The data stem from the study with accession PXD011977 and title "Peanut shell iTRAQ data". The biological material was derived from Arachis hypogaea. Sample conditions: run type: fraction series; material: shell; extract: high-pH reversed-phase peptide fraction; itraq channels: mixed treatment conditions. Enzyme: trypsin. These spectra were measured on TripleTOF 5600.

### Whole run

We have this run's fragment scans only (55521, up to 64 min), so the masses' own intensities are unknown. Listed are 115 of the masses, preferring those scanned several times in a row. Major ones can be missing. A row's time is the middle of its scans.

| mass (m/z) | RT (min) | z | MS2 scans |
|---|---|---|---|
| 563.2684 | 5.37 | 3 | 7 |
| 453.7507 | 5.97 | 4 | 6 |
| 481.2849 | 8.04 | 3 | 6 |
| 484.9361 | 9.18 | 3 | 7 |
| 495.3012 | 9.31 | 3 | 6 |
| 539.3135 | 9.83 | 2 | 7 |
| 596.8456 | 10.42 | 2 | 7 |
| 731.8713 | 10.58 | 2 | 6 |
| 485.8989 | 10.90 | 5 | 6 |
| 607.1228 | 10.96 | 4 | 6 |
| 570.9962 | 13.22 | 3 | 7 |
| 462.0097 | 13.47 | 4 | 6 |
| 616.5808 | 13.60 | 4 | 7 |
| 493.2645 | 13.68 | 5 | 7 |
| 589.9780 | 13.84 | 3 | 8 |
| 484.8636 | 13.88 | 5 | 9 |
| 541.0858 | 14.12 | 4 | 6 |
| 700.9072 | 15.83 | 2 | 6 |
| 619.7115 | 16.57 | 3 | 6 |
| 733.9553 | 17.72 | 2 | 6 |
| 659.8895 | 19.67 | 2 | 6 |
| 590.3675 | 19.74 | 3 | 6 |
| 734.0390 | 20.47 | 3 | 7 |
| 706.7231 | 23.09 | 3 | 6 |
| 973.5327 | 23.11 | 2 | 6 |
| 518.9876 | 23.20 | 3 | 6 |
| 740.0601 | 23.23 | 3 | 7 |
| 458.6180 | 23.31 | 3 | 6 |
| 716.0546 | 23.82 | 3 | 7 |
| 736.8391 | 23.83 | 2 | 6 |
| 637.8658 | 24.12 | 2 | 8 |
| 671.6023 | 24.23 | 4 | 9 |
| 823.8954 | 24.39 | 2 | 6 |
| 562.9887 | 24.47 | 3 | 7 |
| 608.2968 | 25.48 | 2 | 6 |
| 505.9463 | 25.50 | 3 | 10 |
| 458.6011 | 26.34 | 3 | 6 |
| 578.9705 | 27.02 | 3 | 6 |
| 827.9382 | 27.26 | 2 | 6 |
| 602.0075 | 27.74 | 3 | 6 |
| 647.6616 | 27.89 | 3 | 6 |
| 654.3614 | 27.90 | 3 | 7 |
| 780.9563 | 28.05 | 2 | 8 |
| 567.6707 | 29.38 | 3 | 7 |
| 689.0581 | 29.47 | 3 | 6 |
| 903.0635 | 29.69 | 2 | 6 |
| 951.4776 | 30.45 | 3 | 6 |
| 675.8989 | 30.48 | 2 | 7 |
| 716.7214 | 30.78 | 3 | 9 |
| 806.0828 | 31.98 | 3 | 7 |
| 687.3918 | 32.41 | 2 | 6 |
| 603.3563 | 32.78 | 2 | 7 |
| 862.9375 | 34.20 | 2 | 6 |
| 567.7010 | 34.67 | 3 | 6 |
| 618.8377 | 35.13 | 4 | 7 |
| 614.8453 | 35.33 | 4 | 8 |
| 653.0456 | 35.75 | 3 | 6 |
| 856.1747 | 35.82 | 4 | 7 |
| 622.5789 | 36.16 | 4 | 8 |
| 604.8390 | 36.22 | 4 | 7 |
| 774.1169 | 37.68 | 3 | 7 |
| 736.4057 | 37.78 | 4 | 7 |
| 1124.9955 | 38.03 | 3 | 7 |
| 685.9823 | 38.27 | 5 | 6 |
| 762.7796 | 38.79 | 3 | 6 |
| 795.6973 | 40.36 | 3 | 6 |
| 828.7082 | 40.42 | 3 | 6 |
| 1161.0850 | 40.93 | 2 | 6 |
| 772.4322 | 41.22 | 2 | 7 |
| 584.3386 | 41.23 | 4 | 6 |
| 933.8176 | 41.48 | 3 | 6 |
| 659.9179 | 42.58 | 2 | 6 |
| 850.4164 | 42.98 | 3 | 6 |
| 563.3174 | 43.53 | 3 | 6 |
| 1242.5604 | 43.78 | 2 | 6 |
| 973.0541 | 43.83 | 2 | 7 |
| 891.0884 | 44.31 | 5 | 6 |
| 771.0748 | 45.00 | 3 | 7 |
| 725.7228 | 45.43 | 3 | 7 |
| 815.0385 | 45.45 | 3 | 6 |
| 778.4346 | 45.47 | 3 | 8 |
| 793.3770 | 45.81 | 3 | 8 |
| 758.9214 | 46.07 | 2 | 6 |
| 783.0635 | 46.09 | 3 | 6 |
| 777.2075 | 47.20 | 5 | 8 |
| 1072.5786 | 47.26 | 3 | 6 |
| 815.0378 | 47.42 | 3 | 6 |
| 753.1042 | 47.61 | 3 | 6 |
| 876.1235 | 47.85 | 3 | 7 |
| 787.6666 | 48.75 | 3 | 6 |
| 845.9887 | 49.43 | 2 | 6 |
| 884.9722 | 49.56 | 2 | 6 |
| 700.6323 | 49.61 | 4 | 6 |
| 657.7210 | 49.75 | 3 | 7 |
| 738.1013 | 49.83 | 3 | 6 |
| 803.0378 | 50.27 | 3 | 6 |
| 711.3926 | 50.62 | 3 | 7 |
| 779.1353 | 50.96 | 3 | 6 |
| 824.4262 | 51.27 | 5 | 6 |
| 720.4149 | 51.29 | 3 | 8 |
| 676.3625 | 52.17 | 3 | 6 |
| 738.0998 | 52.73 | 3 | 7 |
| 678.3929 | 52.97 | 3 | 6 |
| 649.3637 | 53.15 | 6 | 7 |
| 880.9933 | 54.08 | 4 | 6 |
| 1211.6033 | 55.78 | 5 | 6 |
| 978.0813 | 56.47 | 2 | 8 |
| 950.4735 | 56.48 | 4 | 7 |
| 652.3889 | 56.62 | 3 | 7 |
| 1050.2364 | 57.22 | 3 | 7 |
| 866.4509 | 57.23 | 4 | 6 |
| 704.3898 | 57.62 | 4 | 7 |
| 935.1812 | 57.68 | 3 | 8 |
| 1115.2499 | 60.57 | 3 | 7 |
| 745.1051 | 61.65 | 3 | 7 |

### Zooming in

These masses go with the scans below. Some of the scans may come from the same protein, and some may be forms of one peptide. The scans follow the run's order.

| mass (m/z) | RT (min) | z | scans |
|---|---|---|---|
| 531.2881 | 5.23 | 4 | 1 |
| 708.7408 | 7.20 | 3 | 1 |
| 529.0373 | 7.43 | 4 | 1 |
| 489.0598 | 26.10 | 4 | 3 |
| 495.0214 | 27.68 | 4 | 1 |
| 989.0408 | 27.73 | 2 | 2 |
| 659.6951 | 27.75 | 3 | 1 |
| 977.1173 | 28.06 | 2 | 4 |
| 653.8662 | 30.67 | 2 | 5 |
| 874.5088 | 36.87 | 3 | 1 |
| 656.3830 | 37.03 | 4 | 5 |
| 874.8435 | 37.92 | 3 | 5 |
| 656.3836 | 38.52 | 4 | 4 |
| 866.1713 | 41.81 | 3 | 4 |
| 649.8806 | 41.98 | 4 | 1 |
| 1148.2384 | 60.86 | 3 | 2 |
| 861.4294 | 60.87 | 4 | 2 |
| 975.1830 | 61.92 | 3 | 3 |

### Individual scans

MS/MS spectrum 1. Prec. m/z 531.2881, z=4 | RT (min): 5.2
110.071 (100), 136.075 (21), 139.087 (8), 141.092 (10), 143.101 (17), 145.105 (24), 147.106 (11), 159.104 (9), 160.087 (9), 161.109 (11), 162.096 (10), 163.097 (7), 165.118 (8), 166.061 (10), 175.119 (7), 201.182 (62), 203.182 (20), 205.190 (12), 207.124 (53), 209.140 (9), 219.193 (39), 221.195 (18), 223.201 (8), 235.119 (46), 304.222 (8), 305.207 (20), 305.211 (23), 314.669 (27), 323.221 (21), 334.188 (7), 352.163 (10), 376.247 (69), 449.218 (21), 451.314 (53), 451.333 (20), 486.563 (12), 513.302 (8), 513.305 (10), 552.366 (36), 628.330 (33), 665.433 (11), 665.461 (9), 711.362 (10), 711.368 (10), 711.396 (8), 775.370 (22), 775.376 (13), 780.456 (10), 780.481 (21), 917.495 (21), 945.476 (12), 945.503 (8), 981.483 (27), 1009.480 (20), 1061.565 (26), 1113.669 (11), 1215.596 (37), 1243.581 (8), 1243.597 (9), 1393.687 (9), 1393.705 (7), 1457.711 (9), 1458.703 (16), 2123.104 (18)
Leading candidate: [iTRAQ8plex]-AHDM[Oxidation]PHPHVDLTK[iTRAQ8plex]
Probability correct: 99%
Other contenders: none close
Protein: Cupin type-1 domain-containing protein (Ahy_A03g010686, A0A445DN63)
Matched peaks: 110.07 -> immonium H; 305.21 -> tag ion; 314.67 -> b3(2+); 334.19 -> internal-PHV; 352.16 -> internal-HVD; 376.25 -> b1; 451.31 -> y1; 486.56 -> b10(3+); 513.31 -> b2; 552.37 -> y2; 628.33 -> b3; 665.46 -> y3; 711.37 -> b4-CH4SO; 775.37 -> b4; 780.48 -> y4; 945.48 -> b6-CH4SO; 981.48 -> a6; 1009.48 -> b6; 1061.57 -> p(2+); 1113.67 -> y7; 1215.60 -> a8; 1243.60 -> b8; 1393.69 -> b10-CH4SO; 1457.71 -> b10; 1458.70 -> b10 13C

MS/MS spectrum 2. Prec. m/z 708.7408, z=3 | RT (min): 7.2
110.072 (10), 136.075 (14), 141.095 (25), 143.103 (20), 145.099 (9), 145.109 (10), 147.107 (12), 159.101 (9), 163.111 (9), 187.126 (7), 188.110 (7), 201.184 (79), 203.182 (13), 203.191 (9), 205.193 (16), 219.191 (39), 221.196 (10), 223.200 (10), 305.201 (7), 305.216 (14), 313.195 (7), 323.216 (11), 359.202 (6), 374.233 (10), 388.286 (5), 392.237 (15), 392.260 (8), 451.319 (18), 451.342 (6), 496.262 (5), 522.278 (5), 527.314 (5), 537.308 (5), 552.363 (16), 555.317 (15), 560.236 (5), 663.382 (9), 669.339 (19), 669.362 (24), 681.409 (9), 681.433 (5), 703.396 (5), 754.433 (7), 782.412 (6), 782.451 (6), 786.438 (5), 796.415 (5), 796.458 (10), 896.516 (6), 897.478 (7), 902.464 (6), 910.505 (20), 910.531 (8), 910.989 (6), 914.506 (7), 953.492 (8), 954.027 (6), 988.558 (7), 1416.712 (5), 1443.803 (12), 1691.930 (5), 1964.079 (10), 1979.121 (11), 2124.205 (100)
Leading candidate: [iTRAQ8plex]-SYNLNK[iTRAQ8plex]DETK[iTRAQ8plex]
Probability correct: 99%
Other contenders: none close
Protein: Cupin type-1 domain-containing protein (Ahy_A03g010686, A0A445DN63)
Matched peaks: 136.08 -> immonium Y; 305.22 -> tag ion; 392.24 -> b1; 451.32 -> y1; 527.31 -> a2; 552.36 -> y2; 555.32 -> b2; 663.38 -> y6-NH3(2+); 669.36 -> b3; 681.41 -> y3; 1443.80 -> b7; 2124.21 -> p

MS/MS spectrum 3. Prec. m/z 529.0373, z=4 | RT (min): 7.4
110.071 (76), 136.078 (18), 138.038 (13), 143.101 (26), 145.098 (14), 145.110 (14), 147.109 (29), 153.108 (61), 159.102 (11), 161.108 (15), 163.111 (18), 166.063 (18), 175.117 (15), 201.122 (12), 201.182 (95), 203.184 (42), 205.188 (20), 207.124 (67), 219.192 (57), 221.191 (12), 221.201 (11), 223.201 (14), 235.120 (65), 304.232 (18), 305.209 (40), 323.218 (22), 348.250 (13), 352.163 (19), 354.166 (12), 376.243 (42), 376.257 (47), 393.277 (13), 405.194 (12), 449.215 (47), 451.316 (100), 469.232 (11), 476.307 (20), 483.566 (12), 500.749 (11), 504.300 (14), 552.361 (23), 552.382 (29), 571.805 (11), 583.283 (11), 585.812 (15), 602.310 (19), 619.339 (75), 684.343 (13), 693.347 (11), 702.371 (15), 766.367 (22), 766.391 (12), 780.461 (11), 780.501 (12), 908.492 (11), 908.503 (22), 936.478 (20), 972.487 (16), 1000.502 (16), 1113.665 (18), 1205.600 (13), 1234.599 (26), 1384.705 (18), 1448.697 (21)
Leading candidate: [iTRAQ8plex]-AQDM[Oxidation]PHPHVDLTK[iTRAQ8plex]
Probability correct: 99%
Other contenders: none close
Protein: a variant or close relative of Cupin type-1 domain-containing protein (Ahy_A03g010686, A0A445DN63)
Matched peaks: 110.07 -> immonium H; 348.25 -> a1; 352.16 -> internal-HVD; 376.24 -> b1; 449.22 -> internal-PHVD; 451.32 -> y1; 469.23 -> internal-PHPH; 476.31 -> a2; 483.57 -> b10(3+); 500.75 -> b6(2+); 504.30 -> b2; 552.36 -> y2; 602.31 -> b3-NH3; 619.34 -> b3; 702.37 -> b4-CH4SO; 766.37 -> b4; 780.46 -> y4; 936.48 -> b6-CH4SO; 972.49 -> a6; 1000.50 -> b6; 1113.67 -> y7; 1234.60 -> b8; 1448.70 -> b10

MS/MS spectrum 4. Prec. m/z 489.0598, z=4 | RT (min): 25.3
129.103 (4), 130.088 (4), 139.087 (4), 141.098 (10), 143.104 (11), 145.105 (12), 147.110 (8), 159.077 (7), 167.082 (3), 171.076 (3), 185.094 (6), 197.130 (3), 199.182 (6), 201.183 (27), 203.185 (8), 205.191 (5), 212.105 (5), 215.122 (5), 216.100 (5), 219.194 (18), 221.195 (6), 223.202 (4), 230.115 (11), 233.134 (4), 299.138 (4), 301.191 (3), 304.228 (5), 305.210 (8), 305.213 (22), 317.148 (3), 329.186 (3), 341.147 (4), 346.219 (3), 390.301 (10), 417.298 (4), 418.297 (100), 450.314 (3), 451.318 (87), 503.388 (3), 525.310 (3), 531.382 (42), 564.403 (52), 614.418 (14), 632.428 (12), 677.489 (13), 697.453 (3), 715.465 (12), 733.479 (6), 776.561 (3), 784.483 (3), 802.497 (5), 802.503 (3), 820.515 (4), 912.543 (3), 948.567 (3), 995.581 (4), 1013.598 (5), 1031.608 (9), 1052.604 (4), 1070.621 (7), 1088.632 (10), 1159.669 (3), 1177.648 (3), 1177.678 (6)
Leading candidate: [iTRAQ8plex]-ILTTSQTGAVIIK[iTRAQ8plex]
Probability correct: 99%
Other contenders: none close
Protein: Cupin type-1 domain-containing protein (Ahy_A03g010686, A0A445DN63)
Matched peaks: 159.08 -> internal-TG; 212.11 -> internal-QT-H2O; 216.10 -> internal-SQ; 230.12 -> internal-QT; 299.14 -> internal-TSQ-H2O; 305.21 -> tag ion; 317.15 -> internal-TSQ; 390.30 -> a1; 418.30 -> b1; 451.32 -> y1; 503.39 -> a2; 531.38 -> b2; 564.40 -> y2; 614.42 -> b3-H2O; 632.43 -> b3; 677.49 -> y3; 715.47 -> b4-H2O; 733.48 -> b4; 776.56 -> y4; 802.50 -> b5-H2O; 820.52 -> b5; 948.57 -> b6; 1031.61 -> b7-H2O; 1088.63 -> b8-H2O; 1159.67 -> b9-H2O; 1177.68 -> b9

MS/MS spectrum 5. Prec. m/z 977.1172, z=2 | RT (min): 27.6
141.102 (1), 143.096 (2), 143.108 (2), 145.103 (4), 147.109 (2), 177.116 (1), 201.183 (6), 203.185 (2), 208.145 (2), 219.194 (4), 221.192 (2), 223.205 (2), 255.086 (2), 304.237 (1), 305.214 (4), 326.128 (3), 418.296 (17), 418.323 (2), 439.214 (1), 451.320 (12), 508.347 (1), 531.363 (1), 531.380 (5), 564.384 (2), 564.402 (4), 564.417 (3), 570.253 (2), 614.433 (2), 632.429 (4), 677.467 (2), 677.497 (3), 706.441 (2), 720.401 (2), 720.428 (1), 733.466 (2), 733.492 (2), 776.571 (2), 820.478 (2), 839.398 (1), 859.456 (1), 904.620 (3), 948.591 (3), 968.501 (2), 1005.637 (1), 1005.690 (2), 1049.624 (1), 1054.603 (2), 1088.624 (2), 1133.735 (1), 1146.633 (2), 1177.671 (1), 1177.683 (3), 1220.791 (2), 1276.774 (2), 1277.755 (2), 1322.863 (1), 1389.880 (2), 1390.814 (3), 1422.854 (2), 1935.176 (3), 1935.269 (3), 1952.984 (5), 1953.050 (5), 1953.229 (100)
Same neutral mass as scan 4, in a different charge state, but 2 min later. The peaks in common include scan 4's b1, b2, b3, b4, b9, y1, y2 and y3.
Leading candidate: [iTRAQ8plex]-ILTTSQTGAVIIK[iTRAQ8plex]
Probability correct: 99%
Other contenders: none close
Protein: Cupin type-1 domain-containing protein (Ahy_A03g010686, A0A445DN63)
Matched peaks: 305.21 -> tag ion; 418.30 -> b1; 451.32 -> y1; 531.38 -> b2; 564.40 -> y2; 632.43 -> b3; 677.50 -> y3; 733.47 -> b4; 904.62 -> y6; 1049.62 -> b7; 1088.62 -> b8-H2O; 1133.74 -> y8; 1177.67 -> b9; 1422.85 -> y11; 1953.23 -> p

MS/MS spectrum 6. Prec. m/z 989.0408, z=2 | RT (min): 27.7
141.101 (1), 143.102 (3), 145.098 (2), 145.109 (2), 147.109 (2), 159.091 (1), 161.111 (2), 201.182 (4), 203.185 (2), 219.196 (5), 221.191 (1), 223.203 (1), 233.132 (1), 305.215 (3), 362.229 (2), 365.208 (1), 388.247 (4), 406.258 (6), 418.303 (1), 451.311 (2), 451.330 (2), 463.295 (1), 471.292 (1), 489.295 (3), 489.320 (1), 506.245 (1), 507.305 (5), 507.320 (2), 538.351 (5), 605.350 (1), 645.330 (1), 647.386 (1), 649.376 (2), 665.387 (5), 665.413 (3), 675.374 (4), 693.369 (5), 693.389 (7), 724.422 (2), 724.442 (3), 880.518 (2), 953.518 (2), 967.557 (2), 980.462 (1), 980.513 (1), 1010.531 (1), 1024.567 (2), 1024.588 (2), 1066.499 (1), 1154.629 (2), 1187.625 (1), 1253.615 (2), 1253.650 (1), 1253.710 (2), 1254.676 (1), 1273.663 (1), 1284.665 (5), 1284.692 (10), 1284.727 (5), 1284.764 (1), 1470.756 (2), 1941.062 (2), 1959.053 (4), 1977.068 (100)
Leading candidate: [iTRAQ8plex]-TTWPYGSGVWSK[iTRAQ8plex]
Probability correct: 99%
Other contenders: none close
Protein: threonine synthase (Ahy_B08g094345, A0A444Y8N8)
Matched peaks: 159.09 -> immonium W; 406.26 -> b1; 451.31 -> y1; 489.30 -> b2-H2O; 507.31 -> b2; 538.35 -> y2; 665.39 -> a3; 675.37 -> b3-H2O; 693.39 -> b3; 724.42 -> y3; 880.52 -> y5; 953.52 -> b5; 967.56 -> y6; 980.51 -> p-NH3(2+); 1010.53 -> b6; 1024.57 -> y7; 1187.63 -> y8; 1253.65 -> b9; 1284.69 -> y9; 1470.76 -> y10; 1977.07 -> p

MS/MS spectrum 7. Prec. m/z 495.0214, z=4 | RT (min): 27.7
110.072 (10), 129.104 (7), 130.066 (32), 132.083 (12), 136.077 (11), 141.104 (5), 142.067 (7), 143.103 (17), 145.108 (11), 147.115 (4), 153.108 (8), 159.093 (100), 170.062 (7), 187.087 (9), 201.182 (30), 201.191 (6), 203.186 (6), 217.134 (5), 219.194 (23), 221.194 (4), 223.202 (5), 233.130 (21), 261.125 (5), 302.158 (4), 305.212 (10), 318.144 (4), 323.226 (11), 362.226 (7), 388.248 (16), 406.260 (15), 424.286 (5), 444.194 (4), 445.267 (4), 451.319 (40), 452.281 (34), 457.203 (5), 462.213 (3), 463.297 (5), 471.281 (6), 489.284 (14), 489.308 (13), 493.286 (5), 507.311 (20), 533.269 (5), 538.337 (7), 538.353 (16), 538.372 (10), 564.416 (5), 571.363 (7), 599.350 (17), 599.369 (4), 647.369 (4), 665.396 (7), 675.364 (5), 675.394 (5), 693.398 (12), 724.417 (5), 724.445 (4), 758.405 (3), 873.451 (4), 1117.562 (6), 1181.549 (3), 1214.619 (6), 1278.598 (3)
Same neutral mass as scan 6, at another charge and at about the same time. Shared peaks include that scan's b1, b2, b3, y1 and y2.
Leading candidate: [iTRAQ8plex]-TTWPYGSGVWSK[iTRAQ8plex]
Probability correct: 99%
Other contenders: none close
Protein: threonine synthase (Ahy_B08g094345, A0A444Y8N8)
Matched peaks: 136.08 -> immonium Y; 159.09 -> immonium W; 305.21 -> tag ion; 318.14 -> internal-PYG; 406.26 -> b1; 451.32 -> y1; 507.31 -> b2; 538.35 -> y2; 665.40 -> a3; 693.40 -> b3

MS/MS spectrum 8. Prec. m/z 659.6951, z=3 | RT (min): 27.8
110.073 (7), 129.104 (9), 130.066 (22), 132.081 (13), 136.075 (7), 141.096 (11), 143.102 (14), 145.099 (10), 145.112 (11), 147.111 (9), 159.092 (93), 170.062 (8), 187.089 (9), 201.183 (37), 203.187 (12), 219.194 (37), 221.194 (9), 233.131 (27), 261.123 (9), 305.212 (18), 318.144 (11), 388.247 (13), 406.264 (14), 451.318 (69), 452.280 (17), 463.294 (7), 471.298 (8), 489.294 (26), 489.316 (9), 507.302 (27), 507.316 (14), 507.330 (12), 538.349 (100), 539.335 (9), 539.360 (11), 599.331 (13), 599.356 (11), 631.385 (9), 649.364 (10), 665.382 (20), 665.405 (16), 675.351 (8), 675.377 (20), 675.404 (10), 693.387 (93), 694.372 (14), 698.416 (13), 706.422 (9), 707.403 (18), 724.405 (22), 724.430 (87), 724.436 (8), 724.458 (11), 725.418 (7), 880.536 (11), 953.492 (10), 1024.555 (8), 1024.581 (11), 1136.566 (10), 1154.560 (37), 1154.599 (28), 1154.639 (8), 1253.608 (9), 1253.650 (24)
Same neutral mass as scan 6, at another charge and at about the same time. The peaks in common include that scan's b2, b3, b9, y1, y2, y3, y5 and y7.
Leading candidate: [iTRAQ8plex]-TTWPYGSGVWSK[iTRAQ8plex]
Probability correct: 99%
Other contenders: none close
Protein: threonine synthase (Ahy_B08g094345, A0A444Y8N8)
Matched peaks: 136.08 -> immonium Y; 159.09 -> immonium W; 261.12 -> internal-PY; 305.21 -> tag ion; 318.14 -> internal-PYG; 406.26 -> b1; 451.32 -> y1; 489.29 -> b2-H2O; 507.30 -> b2; 538.35 -> y2; 665.38 -> a3; 675.38 -> b3-H2O; 693.39 -> b3; 706.42 -> y3-H2O; 707.40 -> y3-NH3; 724.43 -> y3; 880.54 -> y5; 953.49 -> b5; 1024.58 -> y7; 1136.57 -> b8-H2O; 1154.56 -> b8; 1253.65 -> b9

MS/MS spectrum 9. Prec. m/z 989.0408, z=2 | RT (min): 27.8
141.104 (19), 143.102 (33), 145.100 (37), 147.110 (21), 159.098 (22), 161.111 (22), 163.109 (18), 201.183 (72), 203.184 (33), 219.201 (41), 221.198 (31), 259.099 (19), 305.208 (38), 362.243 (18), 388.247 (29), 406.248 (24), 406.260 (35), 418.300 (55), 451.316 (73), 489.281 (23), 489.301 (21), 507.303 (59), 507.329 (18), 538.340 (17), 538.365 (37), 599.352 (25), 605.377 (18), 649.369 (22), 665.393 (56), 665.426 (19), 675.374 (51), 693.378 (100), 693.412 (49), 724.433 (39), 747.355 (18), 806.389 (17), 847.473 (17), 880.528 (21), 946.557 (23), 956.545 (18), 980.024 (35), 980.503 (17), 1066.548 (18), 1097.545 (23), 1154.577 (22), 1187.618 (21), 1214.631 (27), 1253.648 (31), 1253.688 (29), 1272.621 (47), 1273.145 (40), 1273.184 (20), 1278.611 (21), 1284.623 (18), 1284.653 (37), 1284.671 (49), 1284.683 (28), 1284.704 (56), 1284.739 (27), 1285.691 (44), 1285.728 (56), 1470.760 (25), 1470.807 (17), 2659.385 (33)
The same precursor as scan 6 and at about the same time. The peaks in common include that scan's b9, y1, y2, y3, y5, y8, y9 and y10.
Leading candidate: [iTRAQ8plex]-TTWPYGSGVWSK[iTRAQ8plex]
Probability correct: 99%
Other contenders: none close
Protein: threonine synthase (Ahy_B08g094345, A0A444Y8N8)
Matched peaks: 406.26 -> b1; 451.32 -> y1; 489.30 -> b2-H2O; 507.30 -> b2; 538.34 -> y2; 665.39 -> a3; 675.37 -> b3-H2O; 693.38 -> b3; 724.43 -> y3; 880.53 -> y5; 980.02 -> p-H2O(2+); 1097.55 -> b7; 1154.58 -> b8; 1187.62 -> y8; 1253.65 -> b9; 1284.68 -> y9; 1470.76 -> y10

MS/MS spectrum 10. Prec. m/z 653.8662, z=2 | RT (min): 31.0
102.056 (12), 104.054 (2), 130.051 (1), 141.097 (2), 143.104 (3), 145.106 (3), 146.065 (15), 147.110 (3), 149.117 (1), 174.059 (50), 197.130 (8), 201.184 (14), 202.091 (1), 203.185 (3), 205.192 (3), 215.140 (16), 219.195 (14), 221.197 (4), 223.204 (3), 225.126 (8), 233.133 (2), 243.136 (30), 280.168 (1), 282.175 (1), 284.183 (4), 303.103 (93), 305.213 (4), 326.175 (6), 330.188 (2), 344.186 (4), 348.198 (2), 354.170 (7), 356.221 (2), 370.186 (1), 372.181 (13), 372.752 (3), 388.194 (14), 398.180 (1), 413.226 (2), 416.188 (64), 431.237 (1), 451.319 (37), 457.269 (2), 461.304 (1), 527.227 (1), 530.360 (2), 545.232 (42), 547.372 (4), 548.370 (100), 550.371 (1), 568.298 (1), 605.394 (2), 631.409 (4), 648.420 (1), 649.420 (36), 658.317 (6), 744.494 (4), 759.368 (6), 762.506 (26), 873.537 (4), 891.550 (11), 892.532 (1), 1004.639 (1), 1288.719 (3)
Leading candidate: [Acetyl]-MELELTPK[iTRAQ8plex]
Probability correct: 99%
Other contenders: none close
Protein: Cupin type-1 domain-containing protein (Ahy_A03g010686, A0A445DN63)
Matched peaks: 102.06 -> immonium E; 104.05 -> immonium M; 146.07 -> a1; 174.06 -> b1; 197.13 -> internal-LT-H2O; 215.14 -> internal-LT; 225.13 -> internal-EL-H2O; 243.14 -> internal-EL; 303.10 -> b2; 305.21 -> tag ion; 326.18 -> internal-ELT-H2O; 344.19 -> internal-ELT; 354.17 -> internal-ELE-H2O; 356.22 -> internal-LEL; 372.18 -> internal-ELE; 372.75 -> y4-H2O(2+); 388.19 -> a3; 398.18 -> b3-H2O; 416.19 -> b3; 451.32 -> y1; 457.27 -> internal-LELT; 527.23 -> b4-H2O; 545.23 -> b4; 548.37 -> y2; 631.41 -> y3-H2O; 649.42 -> y3; 658.32 -> b5; 744.49 -> y4-H2O; 759.37 -> b6; 762.51 -> y4; 873.54 -> y5-H2O; 891.55 -> y5; 1004.64 -> y6

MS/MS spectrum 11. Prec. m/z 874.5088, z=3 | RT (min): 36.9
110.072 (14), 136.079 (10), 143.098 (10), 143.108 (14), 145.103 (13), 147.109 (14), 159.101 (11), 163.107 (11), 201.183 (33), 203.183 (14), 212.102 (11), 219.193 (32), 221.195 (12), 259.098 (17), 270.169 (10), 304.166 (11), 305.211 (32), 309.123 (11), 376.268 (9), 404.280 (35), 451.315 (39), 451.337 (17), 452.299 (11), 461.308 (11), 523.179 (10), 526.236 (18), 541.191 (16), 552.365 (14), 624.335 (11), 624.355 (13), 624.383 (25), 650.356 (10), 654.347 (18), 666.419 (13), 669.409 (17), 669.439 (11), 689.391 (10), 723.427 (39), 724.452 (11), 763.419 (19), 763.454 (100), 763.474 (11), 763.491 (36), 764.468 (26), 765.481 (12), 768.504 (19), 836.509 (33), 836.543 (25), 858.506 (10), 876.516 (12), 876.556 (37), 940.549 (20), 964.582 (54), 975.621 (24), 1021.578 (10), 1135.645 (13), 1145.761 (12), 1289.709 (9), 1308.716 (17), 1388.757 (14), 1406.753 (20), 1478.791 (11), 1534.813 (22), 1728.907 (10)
Leading candidate: [iTRAQ8plex]-VGYVIQGNNGVAGIVLPNTK[iTRAQ8plex]
Probability correct: 99%
Other contenders: none close
Protein: Cupin type-1 domain-containing protein (Ahy_A03g010686, A0A445DN63)
Matched peaks: 136.08 -> immonium Y; 305.21 -> tag ion; 404.28 -> b1; 451.32 -> y1; 461.31 -> b2; 552.37 -> y2; 624.36 -> b3; 666.42 -> y3; 723.43 -> b4; 763.45 -> y4; 836.51 -> b5; 876.56 -> y5; 964.58 -> b6; 975.62 -> y6; 1135.65 -> b8; 1388.76 -> b11-NH3

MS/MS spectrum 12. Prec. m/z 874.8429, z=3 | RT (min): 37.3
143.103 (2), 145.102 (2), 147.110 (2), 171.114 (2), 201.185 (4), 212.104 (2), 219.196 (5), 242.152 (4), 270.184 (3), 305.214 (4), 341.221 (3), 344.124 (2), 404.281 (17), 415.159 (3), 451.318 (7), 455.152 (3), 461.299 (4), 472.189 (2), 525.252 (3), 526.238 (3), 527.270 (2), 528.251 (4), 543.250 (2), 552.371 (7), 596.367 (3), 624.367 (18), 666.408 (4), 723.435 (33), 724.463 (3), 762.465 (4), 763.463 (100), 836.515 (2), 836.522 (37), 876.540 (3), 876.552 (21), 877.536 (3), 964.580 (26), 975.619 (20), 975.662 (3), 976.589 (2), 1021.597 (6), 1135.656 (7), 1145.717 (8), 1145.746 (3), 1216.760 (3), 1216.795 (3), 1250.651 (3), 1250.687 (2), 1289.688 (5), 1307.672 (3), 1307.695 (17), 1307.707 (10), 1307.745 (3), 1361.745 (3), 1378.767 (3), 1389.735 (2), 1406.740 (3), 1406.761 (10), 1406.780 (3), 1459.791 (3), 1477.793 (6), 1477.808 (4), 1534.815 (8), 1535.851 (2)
Against scan 11, the neutral mass is about 1.00 Da heavier. Recurring here: that scan's b6, b8, y1, y2, y3, y4, y5 and y6.
Leading candidate: [iTRAQ8plex]-VGYVIQGNN[Deamidated]GVAGIVLPNTK[iTRAQ8plex]
Probability correct: 95%
Other contenders: none close
Protein: Cupin type-1 domain-containing protein (Ahy_A03g010686, A0A445DN63)
Matched peaks: 171.11 -> internal-VA; 212.10 -> internal-PN; 242.15 -> internal-IQ; 305.21 -> tag ion; 341.22 -> internal-VIQ; 404.28 -> b1; 415.16 -> internal-QGNN[Deamidated]; 451.32 -> y1; 461.30 -> b2; 552.37 -> y2; 596.37 -> a3; 624.37 -> b3; 666.41 -> y3; 723.44 -> b4; 763.46 -> y4; 836.52 -> b5; 876.54 -> y5; 877.54 -> y5 13C; 964.58 -> b6; 975.62 -> y6; 1021.60 -> b7; 1135.66 -> b8; 1145.72 -> y8; 1216.76 -> y9; 1289.69 -> b10-H2O; 1307.70 -> b10; 1378.77 -> a11; 1389.74 -> b11-NH3; 1406.76 -> b11; 1459.79 -> b12-H2O; 1477.79 -> b12; 1534.82 -> b13

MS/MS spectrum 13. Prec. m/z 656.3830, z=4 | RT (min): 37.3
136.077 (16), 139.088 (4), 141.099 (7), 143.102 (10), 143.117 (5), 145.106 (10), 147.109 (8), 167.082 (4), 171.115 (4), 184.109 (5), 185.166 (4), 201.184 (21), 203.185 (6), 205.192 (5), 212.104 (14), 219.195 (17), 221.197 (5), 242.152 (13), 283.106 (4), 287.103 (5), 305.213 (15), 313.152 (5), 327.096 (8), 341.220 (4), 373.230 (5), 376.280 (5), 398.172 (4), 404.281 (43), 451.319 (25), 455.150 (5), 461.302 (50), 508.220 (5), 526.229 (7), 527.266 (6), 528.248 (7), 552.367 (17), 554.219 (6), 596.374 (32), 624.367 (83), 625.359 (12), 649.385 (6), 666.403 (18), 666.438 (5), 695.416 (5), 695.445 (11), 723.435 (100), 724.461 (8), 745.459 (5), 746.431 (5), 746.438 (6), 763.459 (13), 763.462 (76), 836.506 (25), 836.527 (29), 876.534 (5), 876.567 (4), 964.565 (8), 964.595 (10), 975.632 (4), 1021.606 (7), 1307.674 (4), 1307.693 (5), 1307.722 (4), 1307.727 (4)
The same neutral mass as scan 12, in a different charge state and at about the same time. Recurring here: scan 12's b4, b5, b7, b10, y1, y2, y3 and y4.
Leading candidate: [iTRAQ8plex]-VGYVIQGNN[Deamidated]GVAGIVLPNTK[iTRAQ8plex]
Probability correct: 75%
Other contenders: [iTRAQ8plex]-VGYVIQGN[Deamidated]NGVAGIVLPNTK[iTRAQ8plex] (10%)
Protein: Cupin type-1 domain-containing protein (Ahy_A03g010686, A0A445DN63)
Matched peaks under the best match: 136.08 -> immonium Y; 143.12 -> internal-VA-CO; 171.12 -> internal-VA; 184.11 -> internal-PN-CO; 212.10 -> internal-PN; 242.15 -> internal-IQ; 305.21 -> tag ion; 313.15 -> internal-PNT; 341.22 -> internal-VIQ; 373.23 -> y4-H2O(2+); 404.28 -> b1; 451.32 -> y1; 461.30 -> b2; 552.37 -> y2; 596.37 -> a3; 624.37 -> b3; 649.39 -> y3-NH3; 666.40 -> y3; 695.45 -> a4; 723.44 -> b4; 745.46 -> y4-H2O; 746.44 -> y4-NH3; 763.46 -> y4; 836.53 -> b5; 1021.61 -> b7; 1307.69 -> b10

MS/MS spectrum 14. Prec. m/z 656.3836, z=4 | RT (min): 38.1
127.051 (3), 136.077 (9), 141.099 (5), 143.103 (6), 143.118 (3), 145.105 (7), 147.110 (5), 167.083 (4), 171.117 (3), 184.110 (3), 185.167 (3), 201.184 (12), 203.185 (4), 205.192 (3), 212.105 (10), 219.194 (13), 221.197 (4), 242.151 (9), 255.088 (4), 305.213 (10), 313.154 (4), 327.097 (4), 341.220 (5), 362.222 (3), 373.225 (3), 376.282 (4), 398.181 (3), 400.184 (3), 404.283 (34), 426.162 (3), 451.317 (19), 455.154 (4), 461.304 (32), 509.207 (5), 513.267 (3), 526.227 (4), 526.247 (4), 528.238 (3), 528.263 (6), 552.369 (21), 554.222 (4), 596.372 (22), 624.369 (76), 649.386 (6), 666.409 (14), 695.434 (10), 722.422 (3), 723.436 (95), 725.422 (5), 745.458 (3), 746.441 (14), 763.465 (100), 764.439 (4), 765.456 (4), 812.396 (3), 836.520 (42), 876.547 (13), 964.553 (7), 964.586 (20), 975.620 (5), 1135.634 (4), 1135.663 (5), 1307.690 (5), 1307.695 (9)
Same neutral mass as scan 12, at another charge. Recurring here: that scan's b8, b10, y1, y2, y3, y4, y5 and y6.
Leading candidate: [iTRAQ8plex]-VGYVIQGNN[Deamidated]GVAGIVLPNTK[iTRAQ8plex]
Probability correct: 90%
Other contenders: none close
Protein: Cupin type-1 domain-containing protein (Ahy_A03g010686, A0A445DN63)
Matched peaks: 136.08 -> immonium Y; 184.11 -> internal-PN-CO; 212.11 -> internal-PN; 242.15 -> internal-IQ; 305.21 -> tag ion; 313.15 -> internal-PNT; 341.22 -> internal-VIQ; 373.23 -> y4-H2O(2+); 376.28 -> a1; 404.28 -> b1; 451.32 -> y1; 461.30 -> b2; 552.37 -> y2; 596.37 -> a3; 624.37 -> b3; 649.39 -> y3-NH3; 666.41 -> y3; 723.44 -> b4; 745.46 -> y4-H2O; 746.44 -> y4-NH3; 763.47 -> y4; 836.52 -> b5; 876.55 -> y5; 964.59 -> b6; 975.62 -> y6; 1135.63 -> b8; 1307.69 -> b10

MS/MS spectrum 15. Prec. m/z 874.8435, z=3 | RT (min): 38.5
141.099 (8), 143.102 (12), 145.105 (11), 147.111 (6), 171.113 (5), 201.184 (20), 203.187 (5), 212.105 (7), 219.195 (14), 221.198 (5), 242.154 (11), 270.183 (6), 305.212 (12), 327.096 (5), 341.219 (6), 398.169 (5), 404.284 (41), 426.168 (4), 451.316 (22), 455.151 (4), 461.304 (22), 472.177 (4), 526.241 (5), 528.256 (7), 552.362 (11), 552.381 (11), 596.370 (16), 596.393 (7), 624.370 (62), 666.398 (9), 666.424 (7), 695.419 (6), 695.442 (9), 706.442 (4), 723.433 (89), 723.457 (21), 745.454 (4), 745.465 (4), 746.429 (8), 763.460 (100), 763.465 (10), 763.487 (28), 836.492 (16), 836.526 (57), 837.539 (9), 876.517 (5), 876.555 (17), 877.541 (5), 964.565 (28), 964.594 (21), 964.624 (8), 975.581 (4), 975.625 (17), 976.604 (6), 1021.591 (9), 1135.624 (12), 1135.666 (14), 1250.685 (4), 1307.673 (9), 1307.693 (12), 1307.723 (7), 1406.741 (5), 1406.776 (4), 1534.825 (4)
Same precursor as scan 12. Recurring here: scan 12's b11, b13, y1, y2, y3, y4, y5 and y6.
Leading candidate: [iTRAQ8plex]-VGYVIQGNN[Deamidated]GVAGIVLPNTK[iTRAQ8plex]
Probability correct: 90%
Other contenders: [iTRAQ8plex]-VGYVIQGN[Deamidated]NGVAGIVLPNTK[iTRAQ8plex] (10%)
The doubt is over which residue is modified.
Protein: Cupin type-1 domain-containing protein (Ahy_A03g010686, A0A445DN63)
Matched peaks under the best match: 171.11 -> internal-VA; 212.11 -> internal-PN; 270.18 -> internal-GIV; 305.21 -> tag ion; 341.22 -> internal-VIQ; 404.28 -> b1; 451.32 -> y1; 461.30 -> b2; 552.36 -> y2; 596.37 -> a3; 624.37 -> b3; 666.40 -> y3; 695.44 -> a4; 723.43 -> b4; 745.45 -> y4-H2O; 746.43 -> y4-NH3; 763.46 -> y4; 836.53 -> b5; 876.56 -> y5; 964.57 -> b6; 975.63 -> y6; 1021.59 -> b7; 1135.62 -> b8; 1250.69 -> b9; 1307.69 -> b10; 1406.74 -> b11; 1534.83 -> b13

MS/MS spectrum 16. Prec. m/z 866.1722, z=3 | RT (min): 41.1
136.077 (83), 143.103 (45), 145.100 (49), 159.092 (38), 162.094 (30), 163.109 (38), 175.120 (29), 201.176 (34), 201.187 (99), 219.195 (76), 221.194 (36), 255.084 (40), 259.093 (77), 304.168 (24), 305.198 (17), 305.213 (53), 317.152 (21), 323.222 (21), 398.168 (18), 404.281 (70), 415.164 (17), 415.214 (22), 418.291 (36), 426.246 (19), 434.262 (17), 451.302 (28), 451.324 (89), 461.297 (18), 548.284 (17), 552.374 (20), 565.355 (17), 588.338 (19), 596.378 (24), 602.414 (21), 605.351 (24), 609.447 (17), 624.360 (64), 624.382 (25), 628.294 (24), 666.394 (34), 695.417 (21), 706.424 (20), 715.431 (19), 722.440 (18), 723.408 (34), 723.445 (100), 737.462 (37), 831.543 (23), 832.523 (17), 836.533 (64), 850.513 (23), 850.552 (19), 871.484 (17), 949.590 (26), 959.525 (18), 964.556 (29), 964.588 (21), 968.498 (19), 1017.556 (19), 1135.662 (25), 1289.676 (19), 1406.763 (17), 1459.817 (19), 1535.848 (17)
Leading candidate: [iTRAQ8plex]-VGYVIQGNN[Deamidated]GVAGIVLANTK[iTRAQ8plex]
Probability correct: 85%
Other contenders: none close
Protein: a variant or close relative of Cupin type-1 domain-containing protein (Ahy_A03g010686, A0A445DN63)
Matched peaks: 136.08 -> immonium Y; 305.21 -> tag ion; 404.28 -> b1; 451.32 -> y1; 461.30 -> b2; 552.37 -> y2; 596.38 -> a3; 624.36 -> b3; 722.44 -> y12-H2O(2+); 723.45 -> b4; 737.46 -> y4; 832.52 -> y5-H2O; 836.53 -> b5; 850.51 -> y5; 949.59 -> y6; 964.59 -> b6; 1135.66 -> b8; 1289.68 -> b10-H2O; 1406.76 -> b11; 1459.82 -> b12-H2O

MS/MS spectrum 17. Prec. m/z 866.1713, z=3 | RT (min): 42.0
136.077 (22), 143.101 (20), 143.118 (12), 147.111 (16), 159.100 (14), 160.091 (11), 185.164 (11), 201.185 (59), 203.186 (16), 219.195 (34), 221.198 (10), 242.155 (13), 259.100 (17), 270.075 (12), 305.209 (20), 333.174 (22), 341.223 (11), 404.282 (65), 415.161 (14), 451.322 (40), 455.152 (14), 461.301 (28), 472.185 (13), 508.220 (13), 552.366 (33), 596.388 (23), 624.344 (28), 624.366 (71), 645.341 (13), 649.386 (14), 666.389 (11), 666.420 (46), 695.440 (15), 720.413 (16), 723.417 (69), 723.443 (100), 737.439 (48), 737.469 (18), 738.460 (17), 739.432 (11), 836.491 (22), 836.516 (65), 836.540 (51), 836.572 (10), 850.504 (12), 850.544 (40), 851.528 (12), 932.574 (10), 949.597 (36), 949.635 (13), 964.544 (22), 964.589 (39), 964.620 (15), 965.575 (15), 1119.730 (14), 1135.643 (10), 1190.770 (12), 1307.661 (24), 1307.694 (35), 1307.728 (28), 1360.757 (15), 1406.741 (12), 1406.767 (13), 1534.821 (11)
Same precursor as scan 16. Recurring here: scan 16's b4, b5, b6, b8, b11, y1, y2 and y6.
Leading candidate: [iTRAQ8plex]-VGYVIQGNN[Deamidated]GVAGIVLANTK[iTRAQ8plex]
Probability correct: 98%
Other contenders: none close
Protein: a variant or close relative of Cupin type-1 domain-containing protein (Ahy_A03g010686, A0A445DN63)
Matched peaks: 136.08 -> immonium Y; 404.28 -> b1; 415.16 -> internal-QGNN[Deamidated]; 451.32 -> y1; 461.30 -> b2; 552.37 -> y2; 624.37 -> b3; 649.39 -> y3-NH3; 666.42 -> y3; 695.44 -> a4; 720.41 -> y4-NH3; 723.44 -> b4; 737.44 -> y4; 836.52 -> b5; 850.54 -> y5; 932.57 -> y6-NH3; 949.60 -> y6; 964.59 -> b6; 1135.64 -> b8; 1307.69 -> b10; 1406.77 -> b11; 1534.82 -> b13

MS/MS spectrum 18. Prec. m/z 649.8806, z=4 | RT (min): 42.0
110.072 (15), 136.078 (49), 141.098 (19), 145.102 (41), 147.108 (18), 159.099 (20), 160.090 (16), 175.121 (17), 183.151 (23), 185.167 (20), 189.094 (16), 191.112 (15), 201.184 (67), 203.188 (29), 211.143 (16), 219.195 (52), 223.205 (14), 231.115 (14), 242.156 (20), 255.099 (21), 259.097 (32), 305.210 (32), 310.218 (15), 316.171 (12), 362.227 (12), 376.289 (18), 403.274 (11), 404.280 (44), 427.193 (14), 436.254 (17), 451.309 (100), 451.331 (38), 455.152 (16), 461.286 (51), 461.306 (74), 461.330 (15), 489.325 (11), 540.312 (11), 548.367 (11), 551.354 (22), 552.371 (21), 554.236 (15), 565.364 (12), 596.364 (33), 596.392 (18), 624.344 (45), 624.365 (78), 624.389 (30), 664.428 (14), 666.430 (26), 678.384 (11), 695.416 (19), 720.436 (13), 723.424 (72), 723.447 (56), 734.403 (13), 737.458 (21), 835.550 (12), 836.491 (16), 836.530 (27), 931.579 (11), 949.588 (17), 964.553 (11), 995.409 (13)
The same neutral mass as scan 17, in a different charge state and at about the same time. The peaks in common include that scan's b1, b2, b3, b5, y2 and y6.
Leading candidate: [iTRAQ8plex]-VGYVIQGNN[Deamidated]GVAGIVLANTK[iTRAQ8plex]
Probability correct: 65%
Other contenders: [iTRAQ8plex]-VGYVIQGN[Deamidated]NGVAGIVLANTK[iTRAQ8plex] (10%); [iTRAQ8plex]-VGYVIQGNNGVAGIVLANTK[iTRAQ8plex] selected as M+1 (5%)
The 1 Da shift has two readings: isotope or deamidation.
Protein: a variant or close relative of Cupin type-1 domain-containing protein (Ahy_A03g010686, A0A445DN63)
Matched peaks under the best match: 136.08 -> immonium Y; 305.21 -> tag ion; 376.29 -> a1; 404.28 -> b1; 451.31 -> y1; 461.31 -> b2; 551.35 -> y8-H2O(2+); 552.37 -> y2; 596.36 -> a3; 624.37 -> b3; 723.42 -> b4; 737.46 -> y4; 836.53 -> b5; 931.58 -> y6-H2O; 949.59 -> y6

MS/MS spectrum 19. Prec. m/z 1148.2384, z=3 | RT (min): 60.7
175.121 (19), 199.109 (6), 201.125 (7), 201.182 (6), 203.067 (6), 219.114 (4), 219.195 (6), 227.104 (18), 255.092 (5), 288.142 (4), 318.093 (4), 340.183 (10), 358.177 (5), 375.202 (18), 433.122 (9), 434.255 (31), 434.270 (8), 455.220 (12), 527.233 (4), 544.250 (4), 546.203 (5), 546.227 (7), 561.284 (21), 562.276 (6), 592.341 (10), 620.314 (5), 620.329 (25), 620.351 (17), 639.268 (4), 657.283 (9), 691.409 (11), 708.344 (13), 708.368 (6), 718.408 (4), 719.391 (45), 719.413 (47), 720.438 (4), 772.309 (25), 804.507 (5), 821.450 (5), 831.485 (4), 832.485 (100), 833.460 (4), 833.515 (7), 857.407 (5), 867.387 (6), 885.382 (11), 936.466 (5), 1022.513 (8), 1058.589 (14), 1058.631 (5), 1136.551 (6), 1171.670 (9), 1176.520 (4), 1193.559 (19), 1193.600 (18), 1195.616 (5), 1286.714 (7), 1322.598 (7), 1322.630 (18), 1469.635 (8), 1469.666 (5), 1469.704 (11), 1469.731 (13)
Leading candidate: [iTRAQ8plex]-EWVLPEIDSDDIVSAFEGNSNLFWAER
Probability correct: 99%
Other contenders: none close
Protein: threonine synthase (Ahy_B08g094345, A0A444Y8N8)
Matched peaks: 175.12 -> y1; 199.11 -> internal-PE-CO; 203.07 -> internal-DS; 219.11 -> internal-AF; 227.10 -> internal-PE; 318.09 -> internal-DSD; 358.18 -> y3-NH3; 375.20 -> y3; 433.12 -> internal-DSDD; 434.26 -> b1; 544.25 -> y4-NH3; 561.28 -> y4; 592.34 -> a2; 620.33 -> b2; 691.41 -> a3; 708.34 -> y5; 719.41 -> b3; 832.49 -> b4; 1022.51 -> y8; 1058.59 -> b6; 1136.55 -> y9; 1171.67 -> b7; 1176.52 -> y10-NH3; 1193.56 -> y10; 1286.71 -> b8; 1322.60 -> y11; 1469.67 -> y12

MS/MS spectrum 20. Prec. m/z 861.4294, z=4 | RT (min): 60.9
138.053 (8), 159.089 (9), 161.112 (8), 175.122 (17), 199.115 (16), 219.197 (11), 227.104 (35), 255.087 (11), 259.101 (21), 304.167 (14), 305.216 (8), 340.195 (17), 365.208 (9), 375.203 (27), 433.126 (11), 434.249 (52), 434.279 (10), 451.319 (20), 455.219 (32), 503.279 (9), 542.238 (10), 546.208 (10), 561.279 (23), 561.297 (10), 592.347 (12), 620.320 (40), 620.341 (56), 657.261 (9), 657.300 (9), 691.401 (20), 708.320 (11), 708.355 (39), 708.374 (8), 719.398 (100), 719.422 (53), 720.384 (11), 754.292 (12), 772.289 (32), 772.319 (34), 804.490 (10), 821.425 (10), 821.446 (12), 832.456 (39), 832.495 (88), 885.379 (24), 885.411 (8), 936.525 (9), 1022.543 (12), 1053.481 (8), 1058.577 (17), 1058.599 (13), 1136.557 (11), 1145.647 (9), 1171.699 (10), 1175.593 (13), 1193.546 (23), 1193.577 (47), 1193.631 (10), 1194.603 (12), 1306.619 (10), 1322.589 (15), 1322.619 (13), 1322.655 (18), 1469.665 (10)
The same neutral mass as scan 19, at another charge and at about the same time. Recurring here: scan 19's y1, y3, y4, y5, y9, y10, y11 and y12.
Leading candidate: [iTRAQ8plex]-EWVLPEIDSDDIVSAFEGNSNLFWAER
Probability correct: 99%
Other contenders: none close
Protein: threonine synthase (Ahy_B08g094345, A0A444Y8N8)
Matched peaks: 159.09 -> immonium W; 175.12 -> y1; 227.10 -> internal-PE; 304.17 -> y2; 305.22 -> tag ion; 375.20 -> y3; 433.13 -> internal-DSDD; 434.25 -> b1; 455.22 -> internal-PEID; 561.28 -> y4; 592.35 -> a2; 620.34 -> b2; 691.40 -> a3; 708.36 -> y5; 719.40 -> b3; 821.43 -> y6; 832.50 -> b4; 1058.58 -> b6; 1136.56 -> y9; 1193.58 -> y10; 1322.62 -> y11; 1469.67 -> y12

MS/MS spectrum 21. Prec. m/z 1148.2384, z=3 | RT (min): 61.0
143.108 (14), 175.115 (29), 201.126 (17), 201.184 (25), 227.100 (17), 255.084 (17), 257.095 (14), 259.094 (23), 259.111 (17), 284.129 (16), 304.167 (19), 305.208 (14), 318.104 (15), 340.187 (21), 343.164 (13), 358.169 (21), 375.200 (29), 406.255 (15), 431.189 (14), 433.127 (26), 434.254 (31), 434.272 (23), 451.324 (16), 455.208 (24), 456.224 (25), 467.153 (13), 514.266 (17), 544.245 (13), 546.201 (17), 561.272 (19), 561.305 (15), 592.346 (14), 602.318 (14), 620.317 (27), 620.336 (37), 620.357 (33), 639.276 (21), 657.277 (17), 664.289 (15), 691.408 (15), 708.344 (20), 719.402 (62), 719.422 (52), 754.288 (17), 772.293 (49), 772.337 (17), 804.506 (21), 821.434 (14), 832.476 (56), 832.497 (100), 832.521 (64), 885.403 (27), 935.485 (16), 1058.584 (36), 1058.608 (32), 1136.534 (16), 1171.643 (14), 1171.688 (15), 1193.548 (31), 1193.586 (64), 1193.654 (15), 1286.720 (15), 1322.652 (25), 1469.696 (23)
Same precursor as scan 19 and at about the same time. Shared peaks include scan 19's b4, b6, b7, y3, y4, y5, y9 and y12.
Leading candidate: [iTRAQ8plex]-EWVLPEIDSDDIVSAFEGNSNLFWAER
Probability correct: 99%
Other contenders: none close
Protein: threonine synthase (Ahy_B08g094345, A0A444Y8N8)
Matched peaks: 304.17 -> y2; 340.19 -> internal-LPE; 358.17 -> y3-NH3; 375.20 -> y3; 406.26 -> a1; 434.25 -> b1; 544.25 -> y4-NH3; 561.27 -> y4; 592.35 -> a2; 602.32 -> b2-H2O; 620.34 -> b2; 657.28 -> internal-PEIDSD; 691.41 -> a3; 708.34 -> y5; 719.40 -> b3; 821.43 -> y6; 832.50 -> b4; 935.49 -> y7; 1058.58 -> b6; 1136.53 -> y9; 1171.69 -> b7; 1193.59 -> y10; 1469.70 -> y12

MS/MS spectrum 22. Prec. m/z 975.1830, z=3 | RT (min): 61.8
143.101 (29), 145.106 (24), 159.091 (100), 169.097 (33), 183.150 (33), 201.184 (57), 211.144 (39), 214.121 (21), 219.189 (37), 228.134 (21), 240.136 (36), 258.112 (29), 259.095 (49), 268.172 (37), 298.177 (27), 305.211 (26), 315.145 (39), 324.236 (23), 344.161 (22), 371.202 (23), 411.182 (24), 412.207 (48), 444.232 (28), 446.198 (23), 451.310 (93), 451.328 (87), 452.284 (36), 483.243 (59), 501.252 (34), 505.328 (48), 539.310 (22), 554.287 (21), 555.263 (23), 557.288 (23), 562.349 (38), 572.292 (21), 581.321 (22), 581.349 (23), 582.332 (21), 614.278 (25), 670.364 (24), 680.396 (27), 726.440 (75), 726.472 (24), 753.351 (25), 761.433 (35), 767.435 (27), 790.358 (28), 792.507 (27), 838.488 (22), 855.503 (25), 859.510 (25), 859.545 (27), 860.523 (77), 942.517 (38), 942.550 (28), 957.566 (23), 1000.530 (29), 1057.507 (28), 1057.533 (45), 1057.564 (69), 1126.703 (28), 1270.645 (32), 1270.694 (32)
Leading candidate: ASVWGAMSPIIQEVALNVDSEFQK[iTRAQ8plex]
Probability correct: 90%
Other contenders: none close
Protein: Cupin type-1 domain-containing protein (Ahy_A03g010686, A0A445DN63)
Matched peaks: 159.09 -> immonium W; 240.14 -> b3-H2O; 298.18 -> internal-SPI; 305.21 -> tag ion; 315.15 -> internal-WGA; 444.23 -> b4; 451.31 -> y1; 452.28 -> internal-PIIQ; 483.24 -> b5-H2O; 501.25 -> b5; 562.35 -> y2-NH3; 572.29 -> b6; 680.40 -> internal-PIIQEV; 726.44 -> y3; 790.36 -> b8; 855.50 -> y4; 942.52 -> y5; 1057.53 -> y6; 1270.65 -> y8

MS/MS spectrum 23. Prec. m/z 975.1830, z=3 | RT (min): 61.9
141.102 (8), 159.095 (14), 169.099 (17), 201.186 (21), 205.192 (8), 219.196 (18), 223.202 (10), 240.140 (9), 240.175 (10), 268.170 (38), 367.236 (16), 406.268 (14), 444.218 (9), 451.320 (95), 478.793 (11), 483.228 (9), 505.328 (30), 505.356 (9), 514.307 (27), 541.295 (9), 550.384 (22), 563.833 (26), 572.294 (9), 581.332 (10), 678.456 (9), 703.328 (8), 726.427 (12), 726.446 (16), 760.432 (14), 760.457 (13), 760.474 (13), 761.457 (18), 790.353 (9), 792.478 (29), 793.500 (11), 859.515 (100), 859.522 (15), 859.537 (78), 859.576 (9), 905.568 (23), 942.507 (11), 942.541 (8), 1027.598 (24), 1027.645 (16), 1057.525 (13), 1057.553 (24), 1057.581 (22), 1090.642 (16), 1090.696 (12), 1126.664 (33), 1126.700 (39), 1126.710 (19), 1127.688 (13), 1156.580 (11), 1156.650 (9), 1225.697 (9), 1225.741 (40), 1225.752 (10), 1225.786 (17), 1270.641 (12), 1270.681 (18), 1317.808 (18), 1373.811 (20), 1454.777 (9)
The same precursor as scan 22 and at about the same time. Recurring here: scan 22's b6, b8, y1, y3, y5, y6 and y8.
Leading candidate: ASVWGAMSPIIQEVALNVDSEFQK[iTRAQ8plex]
Probability correct: 90%
Other contenders: none close
Protein: Cupin type-1 domain-containing protein (Ahy_A03g010686, A0A445DN63)
Matched peaks: 444.22 -> b4; 451.32 -> y1; 483.23 -> b5-H2O; 572.29 -> b6; 703.33 -> b7; 726.45 -> y3; 790.35 -> b8; 942.51 -> y5; 1057.55 -> y6; 1270.64 -> y8; 1454.78 -> y10

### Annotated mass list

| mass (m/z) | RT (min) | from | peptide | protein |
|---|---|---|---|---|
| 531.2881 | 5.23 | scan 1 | [iTRAQ8plex]-AHDM[Oxidation]PHPHVDLTK[iTRAQ8plex] | Cupin type-1 domain-containing protein (A0A445DN63) |
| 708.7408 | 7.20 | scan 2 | [iTRAQ8plex]-SYNLNK[iTRAQ8plex]DETK[iTRAQ8plex] | Cupin type-1 domain-containing protein (A0A445DN63) |
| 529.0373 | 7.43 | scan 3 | [iTRAQ8plex]-AQDM[Oxidation]PHPHVDLTK[iTRAQ8plex] | a variant or close relative of Cupin type-1 domain-containing protein (A0A445DN63) |
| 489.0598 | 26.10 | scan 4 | [iTRAQ8plex]-ILTTSQTGAVIIK[iTRAQ8plex] | Cupin type-1 domain-containing protein (A0A445DN63) |
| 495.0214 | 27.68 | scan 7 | [iTRAQ8plex]-TTWPYGSGVWSK[iTRAQ8plex] | threonine synthase (A0A444Y8N8) |
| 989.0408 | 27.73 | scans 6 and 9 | [iTRAQ8plex]-TTWPYGSGVWSK[iTRAQ8plex] | threonine synthase (A0A444Y8N8) |
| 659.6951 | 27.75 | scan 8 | [iTRAQ8plex]-TTWPYGSGVWSK[iTRAQ8plex] | threonine synthase (A0A444Y8N8) |
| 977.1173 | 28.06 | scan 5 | [iTRAQ8plex]-ILTTSQTGAVIIK[iTRAQ8plex] | Cupin type-1 domain-containing protein (A0A445DN63) |
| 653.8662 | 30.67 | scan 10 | [Acetyl]-MELELTPK[iTRAQ8plex] | Cupin type-1 domain-containing protein (A0A445DN63) |
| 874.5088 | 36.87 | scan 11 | [iTRAQ8plex]-VGYVIQGNNGVAGIVLPNTK[iTRAQ8plex] | Cupin type-1 domain-containing protein (A0A445DN63) |
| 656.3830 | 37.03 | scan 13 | [iTRAQ8plex]-VGYVIQGNN[Deamidated]GVAGIVLPNTK[iTRAQ8plex] (uncertain) | Cupin type-1 domain-containing protein (A0A445DN63) |
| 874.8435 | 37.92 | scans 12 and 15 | [iTRAQ8plex]-VGYVIQGNN[Deamidated]GVAGIVLPNTK[iTRAQ8plex] | Cupin type-1 domain-containing protein (A0A445DN63) |
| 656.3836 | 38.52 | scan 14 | [iTRAQ8plex]-VGYVIQGNN[Deamidated]GVAGIVLPNTK[iTRAQ8plex] | Cupin type-1 domain-containing protein (A0A445DN63) |
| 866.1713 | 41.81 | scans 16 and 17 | [iTRAQ8plex]-VGYVIQGNN[Deamidated]GVAGIVLANTK[iTRAQ8plex] | a variant or close relative of Cupin type-1 domain-containing protein (A0A445DN63) |
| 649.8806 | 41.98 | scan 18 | [iTRAQ8plex]-VGYVIQGNN[Deamidated]GVAGIVLANTK[iTRAQ8plex] (uncertain) | a variant or close relative of Cupin type-1 domain-containing protein (A0A445DN63) |
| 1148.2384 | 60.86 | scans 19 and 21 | [iTRAQ8plex]-EWVLPEIDSDDIVSAFEGNSNLFWAER | threonine synthase (A0A444Y8N8) |
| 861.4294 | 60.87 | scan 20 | [iTRAQ8plex]-EWVLPEIDSDDIVSAFEGNSNLFWAER | threonine synthase (A0A444Y8N8) |
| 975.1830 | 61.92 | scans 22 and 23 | ASVWGAMSPIIQEVALNVDSEFQK[iTRAQ8plex] | Cupin type-1 domain-containing protein (A0A445DN63) |

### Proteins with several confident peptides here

- Scans 1, 2, 3, 4, 5, 10, 11, 12, 13, 14, 15, 16, 17, 18, 22 and 23: 8 peptides of Cupin type-1 domain-containing protein (Ahy_A03g010686, A0A445DN63) or of its close relatives.
- Scans 6, 7, 8, 9, 19, 20 and 21: 2 peptides of threonine synthase (Ahy_B08g094345, A0A444Y8N8). These scans cover residues 131-142 and 144-170 of its 518 residues.